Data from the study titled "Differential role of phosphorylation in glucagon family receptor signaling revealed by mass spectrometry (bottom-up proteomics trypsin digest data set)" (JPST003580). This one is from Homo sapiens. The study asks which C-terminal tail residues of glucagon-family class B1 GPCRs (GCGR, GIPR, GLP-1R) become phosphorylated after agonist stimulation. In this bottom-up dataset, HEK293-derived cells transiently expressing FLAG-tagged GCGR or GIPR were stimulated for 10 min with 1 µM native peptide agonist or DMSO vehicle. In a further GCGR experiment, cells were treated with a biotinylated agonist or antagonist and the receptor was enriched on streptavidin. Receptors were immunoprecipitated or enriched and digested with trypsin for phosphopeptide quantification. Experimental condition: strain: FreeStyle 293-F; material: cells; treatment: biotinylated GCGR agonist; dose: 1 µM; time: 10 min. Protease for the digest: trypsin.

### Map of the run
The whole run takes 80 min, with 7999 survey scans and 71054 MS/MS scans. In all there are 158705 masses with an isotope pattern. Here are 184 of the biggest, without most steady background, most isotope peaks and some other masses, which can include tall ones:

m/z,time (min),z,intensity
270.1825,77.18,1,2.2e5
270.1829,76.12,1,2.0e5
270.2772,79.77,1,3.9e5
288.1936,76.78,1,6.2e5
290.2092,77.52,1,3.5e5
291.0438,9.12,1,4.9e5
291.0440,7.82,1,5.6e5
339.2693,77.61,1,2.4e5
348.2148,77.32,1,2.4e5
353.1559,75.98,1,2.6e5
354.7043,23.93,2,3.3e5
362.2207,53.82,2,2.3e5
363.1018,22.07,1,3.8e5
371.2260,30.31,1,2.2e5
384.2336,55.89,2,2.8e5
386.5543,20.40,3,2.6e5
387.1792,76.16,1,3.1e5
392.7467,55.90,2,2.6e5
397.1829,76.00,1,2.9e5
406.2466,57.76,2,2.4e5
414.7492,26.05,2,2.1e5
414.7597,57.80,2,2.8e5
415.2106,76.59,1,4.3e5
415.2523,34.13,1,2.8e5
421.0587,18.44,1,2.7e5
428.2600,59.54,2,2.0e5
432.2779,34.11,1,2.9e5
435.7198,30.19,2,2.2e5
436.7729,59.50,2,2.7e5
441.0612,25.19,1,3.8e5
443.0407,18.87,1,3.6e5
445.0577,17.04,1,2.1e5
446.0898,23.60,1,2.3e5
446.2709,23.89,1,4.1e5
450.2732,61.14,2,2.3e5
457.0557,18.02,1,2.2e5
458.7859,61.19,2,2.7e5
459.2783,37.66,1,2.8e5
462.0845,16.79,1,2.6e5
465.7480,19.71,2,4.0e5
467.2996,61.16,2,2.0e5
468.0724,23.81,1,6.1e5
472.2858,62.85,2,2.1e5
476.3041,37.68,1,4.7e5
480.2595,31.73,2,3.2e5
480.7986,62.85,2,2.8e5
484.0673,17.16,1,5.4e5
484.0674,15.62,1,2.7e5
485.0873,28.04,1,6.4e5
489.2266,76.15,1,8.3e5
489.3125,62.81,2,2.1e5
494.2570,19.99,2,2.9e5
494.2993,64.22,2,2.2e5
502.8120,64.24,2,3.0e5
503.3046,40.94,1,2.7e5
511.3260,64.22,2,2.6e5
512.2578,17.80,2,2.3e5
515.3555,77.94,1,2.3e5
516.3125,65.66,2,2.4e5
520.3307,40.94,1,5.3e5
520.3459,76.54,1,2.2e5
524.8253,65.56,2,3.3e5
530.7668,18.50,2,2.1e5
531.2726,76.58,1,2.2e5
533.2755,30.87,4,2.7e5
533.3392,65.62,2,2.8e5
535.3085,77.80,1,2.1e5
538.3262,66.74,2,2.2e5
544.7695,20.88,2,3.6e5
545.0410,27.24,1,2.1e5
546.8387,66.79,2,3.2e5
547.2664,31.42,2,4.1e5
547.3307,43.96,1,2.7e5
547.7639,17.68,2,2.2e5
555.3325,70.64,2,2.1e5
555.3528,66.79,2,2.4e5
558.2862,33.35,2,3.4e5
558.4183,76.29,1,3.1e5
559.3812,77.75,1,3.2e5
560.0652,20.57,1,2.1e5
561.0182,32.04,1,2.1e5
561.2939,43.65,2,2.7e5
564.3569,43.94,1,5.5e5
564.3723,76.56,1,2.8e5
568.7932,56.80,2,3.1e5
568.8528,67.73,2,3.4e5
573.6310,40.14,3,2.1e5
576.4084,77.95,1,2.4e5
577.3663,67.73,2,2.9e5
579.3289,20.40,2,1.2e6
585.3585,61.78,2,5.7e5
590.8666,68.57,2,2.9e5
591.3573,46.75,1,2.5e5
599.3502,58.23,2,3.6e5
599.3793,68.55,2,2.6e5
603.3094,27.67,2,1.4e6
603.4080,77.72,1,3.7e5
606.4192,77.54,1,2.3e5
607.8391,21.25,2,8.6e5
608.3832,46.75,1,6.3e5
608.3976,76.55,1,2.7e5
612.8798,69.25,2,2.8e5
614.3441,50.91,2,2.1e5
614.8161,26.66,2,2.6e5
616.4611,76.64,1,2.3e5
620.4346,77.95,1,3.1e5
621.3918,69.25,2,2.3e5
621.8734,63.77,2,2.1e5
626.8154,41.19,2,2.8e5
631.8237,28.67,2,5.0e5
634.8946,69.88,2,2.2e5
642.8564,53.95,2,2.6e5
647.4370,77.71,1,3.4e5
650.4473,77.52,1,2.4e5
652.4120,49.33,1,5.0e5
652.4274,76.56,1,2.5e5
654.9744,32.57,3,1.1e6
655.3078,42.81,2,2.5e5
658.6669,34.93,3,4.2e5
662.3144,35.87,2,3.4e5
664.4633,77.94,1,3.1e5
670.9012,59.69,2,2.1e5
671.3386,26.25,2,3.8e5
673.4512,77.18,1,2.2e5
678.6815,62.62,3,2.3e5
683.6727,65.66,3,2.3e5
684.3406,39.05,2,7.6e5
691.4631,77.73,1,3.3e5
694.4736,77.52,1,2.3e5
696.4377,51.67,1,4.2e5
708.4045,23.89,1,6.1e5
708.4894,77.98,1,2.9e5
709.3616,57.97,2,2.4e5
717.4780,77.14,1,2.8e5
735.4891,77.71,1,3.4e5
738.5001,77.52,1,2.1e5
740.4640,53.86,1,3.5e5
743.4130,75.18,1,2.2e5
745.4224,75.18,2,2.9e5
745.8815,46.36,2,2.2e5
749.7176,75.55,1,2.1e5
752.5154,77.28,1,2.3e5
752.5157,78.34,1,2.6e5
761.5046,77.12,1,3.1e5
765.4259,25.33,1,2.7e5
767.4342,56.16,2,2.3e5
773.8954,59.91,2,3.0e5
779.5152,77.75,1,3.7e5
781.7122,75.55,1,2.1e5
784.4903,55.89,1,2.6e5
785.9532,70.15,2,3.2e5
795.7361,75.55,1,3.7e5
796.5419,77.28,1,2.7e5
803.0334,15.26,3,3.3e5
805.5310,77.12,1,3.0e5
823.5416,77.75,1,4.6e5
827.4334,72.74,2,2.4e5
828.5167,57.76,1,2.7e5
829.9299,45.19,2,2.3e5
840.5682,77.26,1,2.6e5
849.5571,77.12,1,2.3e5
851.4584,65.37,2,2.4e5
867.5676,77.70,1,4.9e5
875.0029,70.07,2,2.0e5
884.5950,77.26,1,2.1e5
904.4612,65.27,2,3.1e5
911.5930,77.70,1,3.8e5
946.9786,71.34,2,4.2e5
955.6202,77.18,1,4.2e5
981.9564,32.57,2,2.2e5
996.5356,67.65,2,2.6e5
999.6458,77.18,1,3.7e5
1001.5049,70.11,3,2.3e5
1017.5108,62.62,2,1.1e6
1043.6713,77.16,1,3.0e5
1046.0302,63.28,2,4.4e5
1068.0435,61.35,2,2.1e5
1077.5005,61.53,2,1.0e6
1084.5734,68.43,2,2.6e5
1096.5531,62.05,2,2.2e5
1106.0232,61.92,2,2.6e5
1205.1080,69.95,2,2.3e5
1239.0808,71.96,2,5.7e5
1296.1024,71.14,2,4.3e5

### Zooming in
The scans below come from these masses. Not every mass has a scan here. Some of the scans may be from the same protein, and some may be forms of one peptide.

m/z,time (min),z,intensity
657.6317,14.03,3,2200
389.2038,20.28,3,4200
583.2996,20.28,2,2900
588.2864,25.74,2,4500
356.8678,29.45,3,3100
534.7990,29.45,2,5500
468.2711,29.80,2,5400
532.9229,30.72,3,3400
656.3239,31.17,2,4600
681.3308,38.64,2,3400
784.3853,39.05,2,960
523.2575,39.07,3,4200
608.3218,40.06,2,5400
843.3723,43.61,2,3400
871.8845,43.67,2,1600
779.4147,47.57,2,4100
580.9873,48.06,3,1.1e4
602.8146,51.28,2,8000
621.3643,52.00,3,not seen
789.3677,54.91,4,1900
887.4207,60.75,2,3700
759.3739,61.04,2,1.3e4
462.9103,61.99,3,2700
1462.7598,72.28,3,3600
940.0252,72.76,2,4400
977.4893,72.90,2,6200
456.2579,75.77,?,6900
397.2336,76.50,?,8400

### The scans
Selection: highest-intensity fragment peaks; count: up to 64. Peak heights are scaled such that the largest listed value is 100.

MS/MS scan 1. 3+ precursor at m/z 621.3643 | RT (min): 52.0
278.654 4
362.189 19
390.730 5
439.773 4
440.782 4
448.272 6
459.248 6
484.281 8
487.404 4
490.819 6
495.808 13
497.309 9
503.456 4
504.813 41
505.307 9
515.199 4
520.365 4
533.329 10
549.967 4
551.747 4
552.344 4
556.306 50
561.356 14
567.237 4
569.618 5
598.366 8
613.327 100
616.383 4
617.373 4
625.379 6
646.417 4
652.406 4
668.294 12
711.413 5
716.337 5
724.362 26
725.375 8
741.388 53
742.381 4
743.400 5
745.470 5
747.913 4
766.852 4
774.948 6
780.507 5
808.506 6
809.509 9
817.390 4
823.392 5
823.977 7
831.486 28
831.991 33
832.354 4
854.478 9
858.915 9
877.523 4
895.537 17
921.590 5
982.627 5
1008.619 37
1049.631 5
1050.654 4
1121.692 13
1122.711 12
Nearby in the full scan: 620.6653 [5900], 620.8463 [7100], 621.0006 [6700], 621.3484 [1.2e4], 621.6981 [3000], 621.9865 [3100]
Suggested sequence: TVLQRPLSLIQGPPGTGK (99%)
Peaks accounted for:
y6++: 278.65
y8-H2O++: 362.19
b8++: 448.27
y5: 459.25
y10++: 484.28
b9-H2O++: 495.81
b9++: 504.81
b10-H2O++: 552.34
y6: 556.31
b10++: 561.36
b5: 598.37
y7: 613.33
b11-H2O++: 616.38
b11++: 625.38
internal PLSLIQ: 652.41
y8-NH3: 724.36
y8: 741.39
y15++: 774.95
a7: 780.51
b7: 808.51
y16++: 831.49
y16++ isotope: 831.99
y9: 854.48
b8-H2O: 877.52
b8: 895.54
b9: 1008.62
b10: 1121.69

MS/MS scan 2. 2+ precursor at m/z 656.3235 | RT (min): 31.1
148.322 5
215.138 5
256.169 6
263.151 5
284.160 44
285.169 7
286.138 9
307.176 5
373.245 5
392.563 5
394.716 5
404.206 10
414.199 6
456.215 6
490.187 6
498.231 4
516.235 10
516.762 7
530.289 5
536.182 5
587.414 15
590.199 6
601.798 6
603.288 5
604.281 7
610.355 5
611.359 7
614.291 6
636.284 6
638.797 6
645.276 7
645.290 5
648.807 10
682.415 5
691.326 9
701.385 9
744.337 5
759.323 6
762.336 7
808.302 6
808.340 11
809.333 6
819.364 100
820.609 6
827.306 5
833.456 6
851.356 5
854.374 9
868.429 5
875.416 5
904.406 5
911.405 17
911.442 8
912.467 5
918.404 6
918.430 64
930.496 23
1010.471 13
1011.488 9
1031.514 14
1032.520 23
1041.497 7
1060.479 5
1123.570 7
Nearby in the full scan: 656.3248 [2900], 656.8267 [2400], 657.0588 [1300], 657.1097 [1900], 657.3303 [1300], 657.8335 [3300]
Suggested sequence: TLSVFQAM(ox)ENR (90%)
Peaks accounted for:
b2: 215.14
b3-H2O: 284.16
b5-H2O: 530.29
y5: 636.28
y7: 911.41
y8: 1010.47

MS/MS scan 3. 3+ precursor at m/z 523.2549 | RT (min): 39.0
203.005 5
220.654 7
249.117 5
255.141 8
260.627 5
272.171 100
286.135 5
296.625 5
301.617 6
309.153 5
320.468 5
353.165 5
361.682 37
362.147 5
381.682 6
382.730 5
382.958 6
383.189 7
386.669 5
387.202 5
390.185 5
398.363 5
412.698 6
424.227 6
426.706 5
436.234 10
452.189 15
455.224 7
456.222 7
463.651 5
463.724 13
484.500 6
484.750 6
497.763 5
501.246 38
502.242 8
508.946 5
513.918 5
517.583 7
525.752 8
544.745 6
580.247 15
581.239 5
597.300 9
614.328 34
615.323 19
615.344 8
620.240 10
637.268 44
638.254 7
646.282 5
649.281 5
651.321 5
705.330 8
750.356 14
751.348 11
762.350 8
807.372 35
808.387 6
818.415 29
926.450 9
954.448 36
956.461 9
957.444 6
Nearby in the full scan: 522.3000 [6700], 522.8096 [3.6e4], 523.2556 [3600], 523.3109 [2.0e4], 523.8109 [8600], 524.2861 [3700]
Suggested sequence: ANEHQGIGFLNDPR (99%)
Peaks accounted for:
y2-NH3: 255.14
y2: 272.17
y3: 387.20
internal HQGI: 436.23
b4: 452.19
y4: 501.25
p-NH3+++: 517.58
b10-NH3++: 525.75
b5: 580.25
y5-NH3: 597.30
y5: 614.33
b6-NH3: 620.24
b6: 637.27
b7: 750.36
b8: 807.37
y7: 818.42
a9: 926.45
b9: 954.45

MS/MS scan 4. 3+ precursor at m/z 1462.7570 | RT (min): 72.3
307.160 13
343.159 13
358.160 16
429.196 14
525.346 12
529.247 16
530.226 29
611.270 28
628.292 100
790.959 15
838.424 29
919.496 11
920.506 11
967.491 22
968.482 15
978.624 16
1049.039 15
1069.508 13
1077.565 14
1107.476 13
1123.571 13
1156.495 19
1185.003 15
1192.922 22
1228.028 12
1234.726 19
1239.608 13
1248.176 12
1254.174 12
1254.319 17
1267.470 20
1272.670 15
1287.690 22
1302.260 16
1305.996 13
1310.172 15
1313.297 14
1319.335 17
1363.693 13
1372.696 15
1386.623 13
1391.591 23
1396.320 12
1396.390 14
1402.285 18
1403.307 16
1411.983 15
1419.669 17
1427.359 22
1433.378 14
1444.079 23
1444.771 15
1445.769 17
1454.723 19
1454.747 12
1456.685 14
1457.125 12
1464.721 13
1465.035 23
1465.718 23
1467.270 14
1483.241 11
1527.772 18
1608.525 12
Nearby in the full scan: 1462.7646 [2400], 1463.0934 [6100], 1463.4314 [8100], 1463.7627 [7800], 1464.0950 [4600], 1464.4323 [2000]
Suggested sequence: (cam)-AAAEEVPIEPYNIPLSQAEVIQEGSDVTLVAWGTQVHVIR (30%); else another sequence or form (70%)
Peaks accounted for:
b6: 628.29
b8: 838.42
y17++: 919.50
b9: 967.49
y23++: 1254.17
y38+++: 1396.39
b13: 1454.72

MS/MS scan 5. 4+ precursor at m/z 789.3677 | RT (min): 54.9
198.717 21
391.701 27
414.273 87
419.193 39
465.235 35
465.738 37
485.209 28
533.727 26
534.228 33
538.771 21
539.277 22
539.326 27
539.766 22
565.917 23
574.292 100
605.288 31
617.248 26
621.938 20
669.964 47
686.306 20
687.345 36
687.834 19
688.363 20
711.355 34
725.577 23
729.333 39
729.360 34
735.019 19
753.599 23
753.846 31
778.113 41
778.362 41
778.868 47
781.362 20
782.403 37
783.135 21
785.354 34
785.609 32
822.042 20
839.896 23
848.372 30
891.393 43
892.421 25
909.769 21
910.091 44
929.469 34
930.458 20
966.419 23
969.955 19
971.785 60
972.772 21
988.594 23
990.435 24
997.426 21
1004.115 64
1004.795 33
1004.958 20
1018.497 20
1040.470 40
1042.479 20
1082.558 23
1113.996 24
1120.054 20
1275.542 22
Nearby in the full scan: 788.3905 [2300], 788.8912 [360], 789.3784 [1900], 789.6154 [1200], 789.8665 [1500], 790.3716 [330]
Suggested sequence: (cam)-SPWGC(cam)VGHGALYHSQSPEAFFAHC(cam)PGIK (35%); else another sequence or form (65%)
Peaks accounted for:
y7++: 391.70
y4: 414.27
y8++: 465.24
y8++ isotope: 465.74
b4: 485.21
b10++: 533.73
b10++ isotope: 534.23
y9++: 538.77
y9++ isotope: 539.28
y5: 574.29
b18+++: 669.96
y12++: 687.35
y6: 711.36
y7: 782.40
b16++: 891.39
y25+++: 909.77
y8: 929.47
y26+++: 971.79
y27+++: 1004.12

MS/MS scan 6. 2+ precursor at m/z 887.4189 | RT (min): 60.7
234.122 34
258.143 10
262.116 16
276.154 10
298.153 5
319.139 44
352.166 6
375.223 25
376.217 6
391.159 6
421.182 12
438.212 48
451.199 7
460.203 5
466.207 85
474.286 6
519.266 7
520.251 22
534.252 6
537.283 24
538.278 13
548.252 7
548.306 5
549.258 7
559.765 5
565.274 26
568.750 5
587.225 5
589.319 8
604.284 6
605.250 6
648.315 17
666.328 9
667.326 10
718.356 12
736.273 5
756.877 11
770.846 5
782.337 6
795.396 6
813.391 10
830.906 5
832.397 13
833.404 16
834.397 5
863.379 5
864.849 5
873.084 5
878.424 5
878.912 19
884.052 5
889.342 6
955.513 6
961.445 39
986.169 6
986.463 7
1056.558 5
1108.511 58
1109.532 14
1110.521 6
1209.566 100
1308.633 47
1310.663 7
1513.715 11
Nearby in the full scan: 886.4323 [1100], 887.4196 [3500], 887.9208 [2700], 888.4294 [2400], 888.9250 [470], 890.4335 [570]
Suggested sequence: (cam)-GFGFVTFENEDVVEK (75%); else another sequence or form (25%)
Peaks accounted for:
a2: 234.12
y2-H2O: 258.14
b2: 262.12
y2: 276.15
b3: 319.14
internal FGF: 352.17
y3: 375.22
internal FEN: 391.16
a4: 438.21
b4: 466.21
y4: 474.29
a5: 537.28
b5: 565.27
y5: 589.32
b6-H2O: 648.32
b6: 666.33
y6: 718.36
y13++: 756.88
b7-H2O: 795.40
b7: 813.39
y7: 832.40
p-H2O++: 878.42
p-NH3++: 878.91
y8: 961.45
y9: 1108.51
y10: 1209.57
y11: 1308.63

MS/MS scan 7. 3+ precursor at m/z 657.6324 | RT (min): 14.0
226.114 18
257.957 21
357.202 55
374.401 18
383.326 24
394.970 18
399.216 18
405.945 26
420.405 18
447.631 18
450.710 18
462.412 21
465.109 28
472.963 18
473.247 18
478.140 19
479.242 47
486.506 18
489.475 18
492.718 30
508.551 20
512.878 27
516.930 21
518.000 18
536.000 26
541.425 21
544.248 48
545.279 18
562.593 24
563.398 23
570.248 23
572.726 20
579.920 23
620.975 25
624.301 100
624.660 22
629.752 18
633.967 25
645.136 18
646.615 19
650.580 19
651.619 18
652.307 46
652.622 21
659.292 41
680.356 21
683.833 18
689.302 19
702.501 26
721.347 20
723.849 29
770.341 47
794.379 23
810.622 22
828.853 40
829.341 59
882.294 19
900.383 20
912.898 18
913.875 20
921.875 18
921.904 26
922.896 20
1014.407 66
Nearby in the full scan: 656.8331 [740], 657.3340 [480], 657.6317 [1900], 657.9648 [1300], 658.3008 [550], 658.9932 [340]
Suggested sequence: unknown

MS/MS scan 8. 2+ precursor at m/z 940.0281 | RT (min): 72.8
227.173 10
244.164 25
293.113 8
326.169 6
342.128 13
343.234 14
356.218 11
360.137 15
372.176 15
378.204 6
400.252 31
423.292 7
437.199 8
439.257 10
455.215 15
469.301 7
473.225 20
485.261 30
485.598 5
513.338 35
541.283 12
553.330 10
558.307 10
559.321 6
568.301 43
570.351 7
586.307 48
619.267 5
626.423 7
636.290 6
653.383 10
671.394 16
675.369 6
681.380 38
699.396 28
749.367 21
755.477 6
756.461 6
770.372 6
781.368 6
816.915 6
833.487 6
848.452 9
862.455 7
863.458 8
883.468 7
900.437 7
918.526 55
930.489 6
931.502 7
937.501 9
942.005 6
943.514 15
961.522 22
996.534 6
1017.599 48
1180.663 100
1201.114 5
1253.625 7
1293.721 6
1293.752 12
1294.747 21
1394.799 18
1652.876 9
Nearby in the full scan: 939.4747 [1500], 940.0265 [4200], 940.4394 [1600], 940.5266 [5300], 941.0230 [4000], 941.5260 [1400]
Suggested sequence: ILEETLYVYELLGVPK (99%)
Peaks accounted for:
b2: 227.17
y2: 244.16
internal YE: 293.11
internal EET-H2O: 342.13
y3: 343.23
b3: 356.22
internal EET: 360.14
internal LEE: 372.18
internal TLY: 378.20
y4: 400.25
internal LEET: 473.23
b4: 485.26
y5: 513.34
b5-H2O: 568.30
b5: 586.31
y6: 626.42
a6: 671.39
b6-H2O: 681.38
b6: 699.40
b7: 862.46
y8: 918.53
p-NH3++: 931.50
b8-H2O: 943.51
b8: 961.52
y9: 1017.60
y10: 1180.66
b10: 1253.63
y11: 1293.75
y12: 1394.80
y14: 1652.88

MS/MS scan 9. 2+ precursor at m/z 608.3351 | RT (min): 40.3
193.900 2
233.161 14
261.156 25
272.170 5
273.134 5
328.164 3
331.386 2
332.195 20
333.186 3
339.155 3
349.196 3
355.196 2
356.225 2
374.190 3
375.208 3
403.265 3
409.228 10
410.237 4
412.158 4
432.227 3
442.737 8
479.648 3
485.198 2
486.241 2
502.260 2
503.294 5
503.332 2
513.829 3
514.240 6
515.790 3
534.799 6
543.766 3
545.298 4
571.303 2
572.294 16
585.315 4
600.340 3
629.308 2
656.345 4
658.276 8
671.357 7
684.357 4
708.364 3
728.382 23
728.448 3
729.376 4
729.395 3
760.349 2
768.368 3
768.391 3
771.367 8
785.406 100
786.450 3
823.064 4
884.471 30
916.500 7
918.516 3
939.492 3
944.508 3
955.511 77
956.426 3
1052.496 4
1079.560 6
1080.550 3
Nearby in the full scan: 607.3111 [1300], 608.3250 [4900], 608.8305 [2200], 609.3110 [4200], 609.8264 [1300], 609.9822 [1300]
Suggested sequence: FLAVGGVYHPR (99%)
Peaks accounted for:
a2: 233.16
b2: 261.16
y2: 272.17
b3: 332.20
y3: 409.23
y8++: 442.74
y10++: 534.80
b6: 545.30
y4: 572.29
y5: 671.36
y6: 728.38
y7-NH3: 768.37
y7: 785.41
y8: 884.47
a9: 916.50
b9: 944.51
y9: 955.51

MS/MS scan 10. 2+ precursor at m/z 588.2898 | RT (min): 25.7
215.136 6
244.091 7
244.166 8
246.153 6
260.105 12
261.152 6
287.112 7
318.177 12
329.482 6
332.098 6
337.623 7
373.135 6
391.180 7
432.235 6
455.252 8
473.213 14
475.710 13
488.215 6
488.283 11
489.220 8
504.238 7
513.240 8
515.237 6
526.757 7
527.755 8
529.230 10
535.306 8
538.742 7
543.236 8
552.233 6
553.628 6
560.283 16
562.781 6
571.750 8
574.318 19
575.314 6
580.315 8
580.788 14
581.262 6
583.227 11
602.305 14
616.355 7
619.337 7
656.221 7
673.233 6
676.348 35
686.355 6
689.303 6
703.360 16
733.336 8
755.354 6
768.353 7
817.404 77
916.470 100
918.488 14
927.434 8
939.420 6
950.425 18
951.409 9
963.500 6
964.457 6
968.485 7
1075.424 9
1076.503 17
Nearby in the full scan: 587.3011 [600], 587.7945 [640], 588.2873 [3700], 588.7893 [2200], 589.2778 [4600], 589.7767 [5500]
Suggested sequence: VC(cam)VNEEGIQK (99%)
Peaks accounted for:
b2: 260.11
internal NEE: 373.14
b4: 473.21
y5: 574.32
y6: 703.36
y7: 817.40
y8: 916.47
y9: 1076.50

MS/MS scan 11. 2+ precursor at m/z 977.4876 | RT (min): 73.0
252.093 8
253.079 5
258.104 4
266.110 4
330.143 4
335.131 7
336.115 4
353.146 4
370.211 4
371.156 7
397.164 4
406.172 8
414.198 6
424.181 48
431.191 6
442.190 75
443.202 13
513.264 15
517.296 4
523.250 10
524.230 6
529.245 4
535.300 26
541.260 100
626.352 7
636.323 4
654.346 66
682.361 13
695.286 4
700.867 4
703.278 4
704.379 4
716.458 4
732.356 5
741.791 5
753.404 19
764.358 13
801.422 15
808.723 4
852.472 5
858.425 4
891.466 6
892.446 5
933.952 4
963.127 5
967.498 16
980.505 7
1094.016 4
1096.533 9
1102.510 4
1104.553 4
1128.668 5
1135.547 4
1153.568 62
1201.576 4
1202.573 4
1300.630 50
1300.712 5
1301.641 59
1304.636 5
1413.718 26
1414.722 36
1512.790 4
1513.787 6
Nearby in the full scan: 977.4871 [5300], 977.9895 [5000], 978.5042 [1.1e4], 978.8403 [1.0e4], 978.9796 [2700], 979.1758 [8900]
Suggested sequence: (cam)-DPTAVIFGEDVAFGGVFR (85%); else another sequence or form (15%)
Peaks accounted for:
b2-H2O: 252.09
b3-H2O: 353.15
b3: 371.16
a4: 414.20
b4-H2O: 424.18
b4: 442.19
a5: 513.26
b5-H2O: 523.25
y5: 535.30
b5: 541.26
a6: 626.35
b6: 654.35
y6: 682.36
y7: 753.40
b7: 801.42
y8: 852.47
b8: 858.43
y17++: 891.47
y9: 967.50
y10: 1096.53
b10: 1102.51
y11-H2O: 1135.55
y11: 1153.57
b11: 1201.58
b11 isotope: 1202.57
y12: 1300.63
y12 isotope: 1301.64
y13: 1413.72
y13 isotope: 1414.72
y14: 1512.79
y14 isotope: 1513.79

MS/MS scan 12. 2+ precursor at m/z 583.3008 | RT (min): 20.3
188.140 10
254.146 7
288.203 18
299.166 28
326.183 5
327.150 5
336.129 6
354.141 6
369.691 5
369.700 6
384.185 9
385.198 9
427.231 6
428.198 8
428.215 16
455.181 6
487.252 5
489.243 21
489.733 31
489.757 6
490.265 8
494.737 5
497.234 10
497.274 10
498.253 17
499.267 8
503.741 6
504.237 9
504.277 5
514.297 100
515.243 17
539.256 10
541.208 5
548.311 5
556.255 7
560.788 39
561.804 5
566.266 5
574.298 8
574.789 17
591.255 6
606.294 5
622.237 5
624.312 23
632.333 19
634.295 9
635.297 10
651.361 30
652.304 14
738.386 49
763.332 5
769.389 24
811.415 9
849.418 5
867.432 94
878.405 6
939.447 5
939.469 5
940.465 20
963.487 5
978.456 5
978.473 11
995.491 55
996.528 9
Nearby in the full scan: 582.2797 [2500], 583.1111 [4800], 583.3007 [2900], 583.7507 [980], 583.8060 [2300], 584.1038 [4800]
Suggested sequence: (cam)-IQESHPELR (90%)
Peaks accounted for:
y2: 288.20
b2: 299.17
y5++: 326.18
internal ESH-H2O: 336.13
internal ESH: 354.14
y6++: 369.70
b3: 428.22
a4: 487.25
y8-H2O++: 489.24
y8-NH3++: 489.73
b4-H2O: 497.23
y4-NH3: 497.27
y8++: 498.25
y4: 514.30
b4: 515.24
p-H2O++: 574.30
p-NH3++: 574.79
a5: 624.31
b5-H2O: 634.30
y5: 651.36
b5: 652.30
y6: 738.39
y7-H2O: 849.42
y7: 867.43
b7: 878.41
y8-NH3: 978.46
y8: 995.49

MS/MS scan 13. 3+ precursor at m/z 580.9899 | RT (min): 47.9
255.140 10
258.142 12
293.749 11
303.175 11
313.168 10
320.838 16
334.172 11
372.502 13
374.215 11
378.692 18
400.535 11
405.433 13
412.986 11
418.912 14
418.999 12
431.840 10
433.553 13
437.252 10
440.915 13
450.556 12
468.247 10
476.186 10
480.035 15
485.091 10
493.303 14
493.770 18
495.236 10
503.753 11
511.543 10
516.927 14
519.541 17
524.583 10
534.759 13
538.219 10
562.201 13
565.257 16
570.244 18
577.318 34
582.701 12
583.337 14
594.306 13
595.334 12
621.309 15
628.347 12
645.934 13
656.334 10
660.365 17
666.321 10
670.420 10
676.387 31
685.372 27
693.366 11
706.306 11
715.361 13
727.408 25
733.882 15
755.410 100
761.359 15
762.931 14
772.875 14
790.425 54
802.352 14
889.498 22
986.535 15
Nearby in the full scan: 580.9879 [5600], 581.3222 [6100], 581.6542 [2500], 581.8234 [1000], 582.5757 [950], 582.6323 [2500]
Suggested sequence: not identified

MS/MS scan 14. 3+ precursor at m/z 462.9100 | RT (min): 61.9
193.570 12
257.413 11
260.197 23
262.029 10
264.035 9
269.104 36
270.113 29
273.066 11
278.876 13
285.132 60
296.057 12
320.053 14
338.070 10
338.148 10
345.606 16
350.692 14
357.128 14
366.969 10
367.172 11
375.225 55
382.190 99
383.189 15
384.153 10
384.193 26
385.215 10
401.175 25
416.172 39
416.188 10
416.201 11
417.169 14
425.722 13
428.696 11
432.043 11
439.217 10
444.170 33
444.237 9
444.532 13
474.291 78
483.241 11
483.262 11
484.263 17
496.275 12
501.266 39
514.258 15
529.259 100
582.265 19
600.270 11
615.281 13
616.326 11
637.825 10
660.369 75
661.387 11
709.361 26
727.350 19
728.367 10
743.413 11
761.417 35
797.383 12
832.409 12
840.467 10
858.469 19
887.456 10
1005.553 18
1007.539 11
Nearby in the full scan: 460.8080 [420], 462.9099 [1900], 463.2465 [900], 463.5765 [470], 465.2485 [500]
Suggested sequence: IMHFPTWVDLK (99%)
Peaks accounted for:
y2: 260.20
internal MH: 269.10
internal HF: 285.13
y3: 375.23
b3: 382.19
internal MHF: 416.17
y4: 474.29
a4: 501.27
b4: 529.26
y5: 660.37
y6-H2O: 743.41
y6: 761.42
y7-H2O: 840.47
y7: 858.47

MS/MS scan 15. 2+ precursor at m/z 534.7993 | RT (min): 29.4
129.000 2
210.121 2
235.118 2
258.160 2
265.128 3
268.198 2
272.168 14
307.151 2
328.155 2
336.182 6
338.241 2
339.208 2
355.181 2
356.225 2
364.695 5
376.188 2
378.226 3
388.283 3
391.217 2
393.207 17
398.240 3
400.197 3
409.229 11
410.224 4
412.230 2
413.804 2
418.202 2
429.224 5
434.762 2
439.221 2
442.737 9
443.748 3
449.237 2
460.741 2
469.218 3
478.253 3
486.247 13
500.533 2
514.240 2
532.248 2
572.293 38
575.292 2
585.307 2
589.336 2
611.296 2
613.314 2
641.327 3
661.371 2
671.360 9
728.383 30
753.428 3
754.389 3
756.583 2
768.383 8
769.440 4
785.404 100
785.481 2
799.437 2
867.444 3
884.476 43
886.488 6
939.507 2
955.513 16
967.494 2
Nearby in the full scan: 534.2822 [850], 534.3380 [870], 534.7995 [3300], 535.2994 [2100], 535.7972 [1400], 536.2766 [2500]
Compared with scan 9, this peptide measures about 147.07 Da lighter. Shared peaks include that scan's y3, y4, y5, y6, y7, y8, y8++ and y9.
Suggested sequence: LAVGGVYHPR (99%)
Peaks accounted for:
internal HP: 235.12
y2: 272.17
y5++: 336.18
y6++: 364.70
y3-H2O: 391.22
y7++: 393.21
b5: 398.24
internal VYH: 400.20
y3: 409.23
y8++: 442.74
y9++: 478.25
y4: 572.29
y5: 671.36
y6: 728.38
y7-NH3: 768.38
y7: 785.40
y8-NH3: 867.44
y8: 884.48
y9: 955.51

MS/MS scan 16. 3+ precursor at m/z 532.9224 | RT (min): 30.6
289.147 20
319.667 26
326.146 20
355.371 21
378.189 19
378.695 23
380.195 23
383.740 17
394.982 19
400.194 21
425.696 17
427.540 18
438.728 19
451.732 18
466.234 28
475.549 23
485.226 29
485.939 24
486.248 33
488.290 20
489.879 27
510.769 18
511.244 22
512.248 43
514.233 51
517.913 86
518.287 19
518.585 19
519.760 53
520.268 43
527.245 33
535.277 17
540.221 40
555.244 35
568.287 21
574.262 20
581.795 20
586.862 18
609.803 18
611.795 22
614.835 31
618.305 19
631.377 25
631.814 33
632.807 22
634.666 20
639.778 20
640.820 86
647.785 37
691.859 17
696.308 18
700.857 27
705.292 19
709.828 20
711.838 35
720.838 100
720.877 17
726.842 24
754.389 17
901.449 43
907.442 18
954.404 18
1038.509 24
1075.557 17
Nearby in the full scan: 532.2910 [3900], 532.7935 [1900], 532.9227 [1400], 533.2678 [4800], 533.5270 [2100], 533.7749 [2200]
Suggested sequence: (cam)-VC(cam)EIHFHEINNK (80%); else another sequence or form (20%)
Peaks accounted for:
internal EIH: 380.20
y4: 488.29
y8-NH3++: 511.24
y8++: 519.76
p-NH3+++: 527.25
internal IHFH: 535.28
internal C(cam)EIH: 540.22
b8++: 555.24
b9++: 611.80
y10-H2O++: 631.81
y10++: 640.82
b5: 696.31
y11-H2O++: 711.84
y11++: 720.84
y6: 754.39
y7: 901.45
y8: 1038.51

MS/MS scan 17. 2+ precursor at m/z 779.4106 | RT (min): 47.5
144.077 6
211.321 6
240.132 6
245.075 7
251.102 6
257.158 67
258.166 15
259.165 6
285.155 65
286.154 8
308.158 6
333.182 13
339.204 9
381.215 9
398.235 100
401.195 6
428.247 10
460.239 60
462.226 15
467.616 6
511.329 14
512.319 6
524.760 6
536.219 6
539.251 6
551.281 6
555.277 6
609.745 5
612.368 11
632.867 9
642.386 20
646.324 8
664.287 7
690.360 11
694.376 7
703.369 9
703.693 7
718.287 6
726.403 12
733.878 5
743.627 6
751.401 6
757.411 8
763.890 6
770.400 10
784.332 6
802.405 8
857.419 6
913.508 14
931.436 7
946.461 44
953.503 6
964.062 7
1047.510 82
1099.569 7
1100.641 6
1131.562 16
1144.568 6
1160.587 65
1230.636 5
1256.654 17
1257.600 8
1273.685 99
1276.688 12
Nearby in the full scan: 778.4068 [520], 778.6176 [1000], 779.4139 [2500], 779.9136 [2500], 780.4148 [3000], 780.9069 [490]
Suggested sequence: (cam)-NILLTNEQLESAR (70%); else another sequence or form (30%)
Peaks accounted for:
a1: 144.08
a2: 257.16
b2: 285.16
y3: 333.18
b3-NH3: 381.22
b3: 398.24
y4: 462.23
b4: 511.33
b5: 612.37
y6: 703.37
b6: 726.40
p-H2O++: 770.40
y8: 946.46
y9: 1047.51
y10: 1160.59
y11-NH3: 1256.65
y11: 1273.69

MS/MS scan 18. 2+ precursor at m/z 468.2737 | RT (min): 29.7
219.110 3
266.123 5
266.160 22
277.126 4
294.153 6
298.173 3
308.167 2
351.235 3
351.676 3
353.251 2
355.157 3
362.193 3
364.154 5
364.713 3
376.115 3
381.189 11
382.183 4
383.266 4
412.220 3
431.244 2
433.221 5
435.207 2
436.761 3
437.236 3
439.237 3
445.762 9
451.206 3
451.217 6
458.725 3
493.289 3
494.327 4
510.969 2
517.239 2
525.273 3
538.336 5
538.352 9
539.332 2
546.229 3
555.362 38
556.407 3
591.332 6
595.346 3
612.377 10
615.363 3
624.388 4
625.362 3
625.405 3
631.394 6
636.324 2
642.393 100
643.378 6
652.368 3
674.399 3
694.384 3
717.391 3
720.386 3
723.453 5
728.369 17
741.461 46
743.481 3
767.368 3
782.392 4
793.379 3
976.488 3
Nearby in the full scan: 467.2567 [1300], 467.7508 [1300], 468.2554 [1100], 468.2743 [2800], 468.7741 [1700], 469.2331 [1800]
Suggested sequence: (cam)-HVSPLIGR (50%); else H(cam)VSPLIGR (40%)
Fragments explained for the first candidate:
a2: 266.16
b2: 294.15
b3: 381.19
y5-NH3: 538.34
y5: 555.36
b5: 591.33
y6-H2O: 624.39
y6-NH3: 625.36
y6: 642.39
y7-H2O: 723.45
y7: 741.46

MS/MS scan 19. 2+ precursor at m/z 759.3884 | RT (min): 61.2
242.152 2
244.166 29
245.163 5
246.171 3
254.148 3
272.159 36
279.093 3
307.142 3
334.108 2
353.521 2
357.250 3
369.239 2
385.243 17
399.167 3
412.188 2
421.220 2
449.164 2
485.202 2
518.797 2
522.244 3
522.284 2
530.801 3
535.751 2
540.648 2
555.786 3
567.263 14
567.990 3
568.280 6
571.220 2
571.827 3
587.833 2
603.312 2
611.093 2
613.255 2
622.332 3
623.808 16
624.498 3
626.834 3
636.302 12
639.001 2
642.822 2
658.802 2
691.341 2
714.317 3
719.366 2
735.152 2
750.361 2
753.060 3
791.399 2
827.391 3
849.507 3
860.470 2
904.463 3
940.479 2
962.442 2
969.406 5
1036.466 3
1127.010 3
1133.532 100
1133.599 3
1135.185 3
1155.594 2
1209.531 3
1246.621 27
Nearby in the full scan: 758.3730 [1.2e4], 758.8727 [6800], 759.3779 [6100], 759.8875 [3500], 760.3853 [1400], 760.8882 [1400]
Suggested sequence: (cam)-TIIPWDVDTIC(cam)K (35%); else another sequence or form (65%)
Peaks accounted for:
a2: 244.17
b2-H2O: 254.15
b2: 272.16
y2: 307.14
a3: 357.25
b3: 385.24
internal PWD: 399.17
y9++: 567.26
internal PWDVD: 613.26
y10++: 623.81
y5: 636.30
y8: 1036.47
y9: 1133.53
y10: 1246.62

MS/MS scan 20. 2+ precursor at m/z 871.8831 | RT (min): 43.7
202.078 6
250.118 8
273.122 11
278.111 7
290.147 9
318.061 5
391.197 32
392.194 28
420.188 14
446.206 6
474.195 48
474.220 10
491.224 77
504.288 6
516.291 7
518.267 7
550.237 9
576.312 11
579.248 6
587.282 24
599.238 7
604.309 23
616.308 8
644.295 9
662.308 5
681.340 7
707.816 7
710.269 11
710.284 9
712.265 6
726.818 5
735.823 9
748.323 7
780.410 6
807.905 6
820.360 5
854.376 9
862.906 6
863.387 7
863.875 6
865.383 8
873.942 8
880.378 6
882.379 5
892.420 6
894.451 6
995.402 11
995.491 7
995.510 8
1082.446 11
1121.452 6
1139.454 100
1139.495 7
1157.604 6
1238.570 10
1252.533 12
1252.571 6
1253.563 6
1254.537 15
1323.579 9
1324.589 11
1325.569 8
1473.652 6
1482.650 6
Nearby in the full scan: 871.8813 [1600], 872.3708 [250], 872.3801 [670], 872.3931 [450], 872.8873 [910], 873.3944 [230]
Suggested sequence: (cam)-GSAFAIGSDGLC(cam)C(cam)QSR (70%); else another sequence or form (30%)
Peaks accounted for:
b3: 273.12
internal AFA: 290.15
a4: 392.19
b4: 420.19
b5: 491.22
y4: 550.24
a6: 576.31
b6: 604.31
y5: 710.27
y13-H2O++: 726.82
y13++: 735.82
b9: 863.39
y7: 880.38
y8: 995.40
y9: 1082.45
y10-H2O: 1121.45
y10: 1139.45
y11: 1252.53
y12: 1323.58
y12 isotope: 1324.59

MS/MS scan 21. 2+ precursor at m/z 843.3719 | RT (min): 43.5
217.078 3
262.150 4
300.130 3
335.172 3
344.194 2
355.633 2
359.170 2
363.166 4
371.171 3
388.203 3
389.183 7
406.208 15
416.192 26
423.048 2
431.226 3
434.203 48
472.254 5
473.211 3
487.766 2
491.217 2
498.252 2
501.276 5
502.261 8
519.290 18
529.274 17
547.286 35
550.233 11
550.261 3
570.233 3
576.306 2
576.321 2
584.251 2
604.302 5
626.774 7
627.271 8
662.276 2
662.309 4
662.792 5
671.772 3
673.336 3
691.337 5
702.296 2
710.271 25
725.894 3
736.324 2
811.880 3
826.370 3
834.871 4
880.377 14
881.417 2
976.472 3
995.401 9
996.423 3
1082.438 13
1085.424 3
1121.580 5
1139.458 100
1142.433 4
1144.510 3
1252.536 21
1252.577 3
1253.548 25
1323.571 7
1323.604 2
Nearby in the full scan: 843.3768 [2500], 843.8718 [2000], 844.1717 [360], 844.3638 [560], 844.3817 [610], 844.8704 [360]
Suggested sequence: GSAFAIGSDGLC(cam)C(cam)QSR (99%)
Peaks accounted for:
y2: 262.15
a4: 335.17
b4: 363.17
a5: 406.21
b5-H2O: 416.19
b5: 434.20
a6: 519.29
b6-H2O: 529.27
b6: 547.29
y4: 550.23
y10++: 570.23
b7: 604.30
y11++: 626.77
y11++ isotope: 627.27
b8-H2O: 673.34
b8: 691.34
y5: 710.27
y7: 880.38
b11: 976.47
y8: 995.40
y9: 1082.44
y10: 1139.46
y11: 1252.54
y11 isotope: 1253.55
y12: 1323.57

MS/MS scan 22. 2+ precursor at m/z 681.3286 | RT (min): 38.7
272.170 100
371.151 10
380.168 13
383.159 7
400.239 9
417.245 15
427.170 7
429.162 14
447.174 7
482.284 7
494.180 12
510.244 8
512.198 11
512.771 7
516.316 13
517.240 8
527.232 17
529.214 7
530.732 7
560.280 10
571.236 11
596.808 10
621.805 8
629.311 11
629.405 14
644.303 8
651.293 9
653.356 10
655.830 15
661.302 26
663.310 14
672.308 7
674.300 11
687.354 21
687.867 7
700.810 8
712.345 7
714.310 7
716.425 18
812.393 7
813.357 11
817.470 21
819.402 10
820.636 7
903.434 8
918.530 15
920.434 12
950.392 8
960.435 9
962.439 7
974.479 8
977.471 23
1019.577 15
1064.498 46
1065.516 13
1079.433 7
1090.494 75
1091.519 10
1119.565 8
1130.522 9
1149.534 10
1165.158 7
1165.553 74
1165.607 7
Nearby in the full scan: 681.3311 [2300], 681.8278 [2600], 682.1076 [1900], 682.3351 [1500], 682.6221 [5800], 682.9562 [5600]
Suggested sequence: no confident match

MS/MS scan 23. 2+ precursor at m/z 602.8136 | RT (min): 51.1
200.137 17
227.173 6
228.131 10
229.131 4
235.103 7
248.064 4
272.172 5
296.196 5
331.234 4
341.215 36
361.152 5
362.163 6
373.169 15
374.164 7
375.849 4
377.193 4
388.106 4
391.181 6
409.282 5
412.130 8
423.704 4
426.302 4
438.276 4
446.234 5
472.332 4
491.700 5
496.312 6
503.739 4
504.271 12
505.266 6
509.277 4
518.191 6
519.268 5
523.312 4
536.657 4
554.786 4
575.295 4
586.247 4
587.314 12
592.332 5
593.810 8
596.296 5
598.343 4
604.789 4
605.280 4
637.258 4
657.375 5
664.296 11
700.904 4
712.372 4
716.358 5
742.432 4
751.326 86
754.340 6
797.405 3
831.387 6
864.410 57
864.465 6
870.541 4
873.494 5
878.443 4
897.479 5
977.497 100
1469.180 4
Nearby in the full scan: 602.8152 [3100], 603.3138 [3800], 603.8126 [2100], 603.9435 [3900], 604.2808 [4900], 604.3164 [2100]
Suggested sequence: (cam)-GLLLSC(cam)IEDK (70%); else another sequence or form (30%)
Peaks accounted for:
a2: 200.14
internal LL: 227.17
b2: 228.13
b3: 341.22
internal LSC(cam): 361.15
y3-H2O: 373.17
y3: 391.18
y7-H2O++: 423.70
y4: 504.27
internal C(cam)IED: 518.19
p-H2O++: 593.81
y5: 664.30
y6: 751.33
y7: 864.41
y8: 977.50

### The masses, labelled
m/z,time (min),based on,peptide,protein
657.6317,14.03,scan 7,no label,-
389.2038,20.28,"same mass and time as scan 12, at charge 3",(cam)-IQESHPELR,SFXN1
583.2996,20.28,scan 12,(cam)-IQESHPELR,SFXN1
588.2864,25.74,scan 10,VC(cam)VNEEGIQK,GNPAT
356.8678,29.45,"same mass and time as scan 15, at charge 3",LAVGGVYHPR,MGST3
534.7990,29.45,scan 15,LAVGGVYHPR,MGST3
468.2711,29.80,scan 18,(cam)-HVSPLIGR (site uncertain),SFXN1
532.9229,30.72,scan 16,(cam)-VC(cam)EIHFHEINNK (uncertain),"MSI2 (or a close relative), if the peptide is right"
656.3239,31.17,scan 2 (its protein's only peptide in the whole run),TLSVFQAM(ox)ENR,DST (rests on one peptide)
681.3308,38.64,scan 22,no label,-
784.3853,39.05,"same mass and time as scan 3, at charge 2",ANEHQGIGFLNDPR,UPF1
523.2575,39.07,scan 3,ANEHQGIGFLNDPR,UPF1
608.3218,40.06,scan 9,FLAVGGVYHPR,MGST3
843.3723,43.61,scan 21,GSAFAIGSDGLC(cam)C(cam)QSR,DDX1
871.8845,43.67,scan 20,(cam)-GSAFAIGSDGLC(cam)C(cam)QSR (uncertain),"DDX1, if the peptide is right"
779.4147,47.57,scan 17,(cam)-NILLTNEQLESAR (uncertain),"SFXN1, if the peptide is right"
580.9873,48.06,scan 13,no label,-
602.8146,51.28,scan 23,(cam)-GLLLSC(cam)IEDK (uncertain),"BCKDHB, if the peptide is right"
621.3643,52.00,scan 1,TVLQRPLSLIQGPPGTGK,UPF1
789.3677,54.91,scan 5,(cam)-SPWGC(cam)VGHGALYHSQSPEAFFAHC(cam)PGIK (only a guess),"BCKDHB, if the peptide is right"
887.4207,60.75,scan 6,(cam)-GFGFVTFENEDVVEK (uncertain),"MSI2, if the peptide is right"
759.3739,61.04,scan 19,(cam)-TIIPWDVDTIC(cam)K (only a guess),"BCKDHB, if the peptide is right"
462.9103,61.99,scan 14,IMHFPTWVDLK,DDX1
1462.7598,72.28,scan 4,(cam)-AAAEEVPIEPYNIPLSQAEVIQEGSDVTLVAWGTQVHVIR (only a guess),"BCKDHB, if the peptide is right"
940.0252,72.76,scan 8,ILEETLYVYELLGVPK,GNPAT
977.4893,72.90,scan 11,(cam)-DPTAVIFGEDVAFGGVFR,BCKDHB
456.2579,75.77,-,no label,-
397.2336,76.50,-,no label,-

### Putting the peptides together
- Scans 1 and 3: 2 peptides of Regulator of nonsense transcripts 1 (UPF1, Q92900). These scans cover residues 492-509 and 855-868 of its 1129 residues.
- Scans 8 and 10: 2 peptides of Dihydroxyacetone phosphate acyltransferase (GNPAT, O15228). These scans cover residues 137-146 and 287-302 of its 680 residues.
- Scans 9 and 15: 2 peptides of Glutathione S-transferase 3, mitochondrial (MGST3, O14880). These scans cover residues 74-84 of its 152 residues.
- Scans 12 and 18: 2 peptides of Sideroflexin-1 (SFXN1, Q9H9B4). These scans cover residues 171-178 and 306-314 of its 322 residues. Scan 17 may belong here too.
- Scans 14 and 21: 2 peptides of ATP-dependent RNA helicase DDX1 (DDX1, Q92499). These scans cover residues 99-114 and 422-432 of its 740 residues. Scan 20 may belong here too.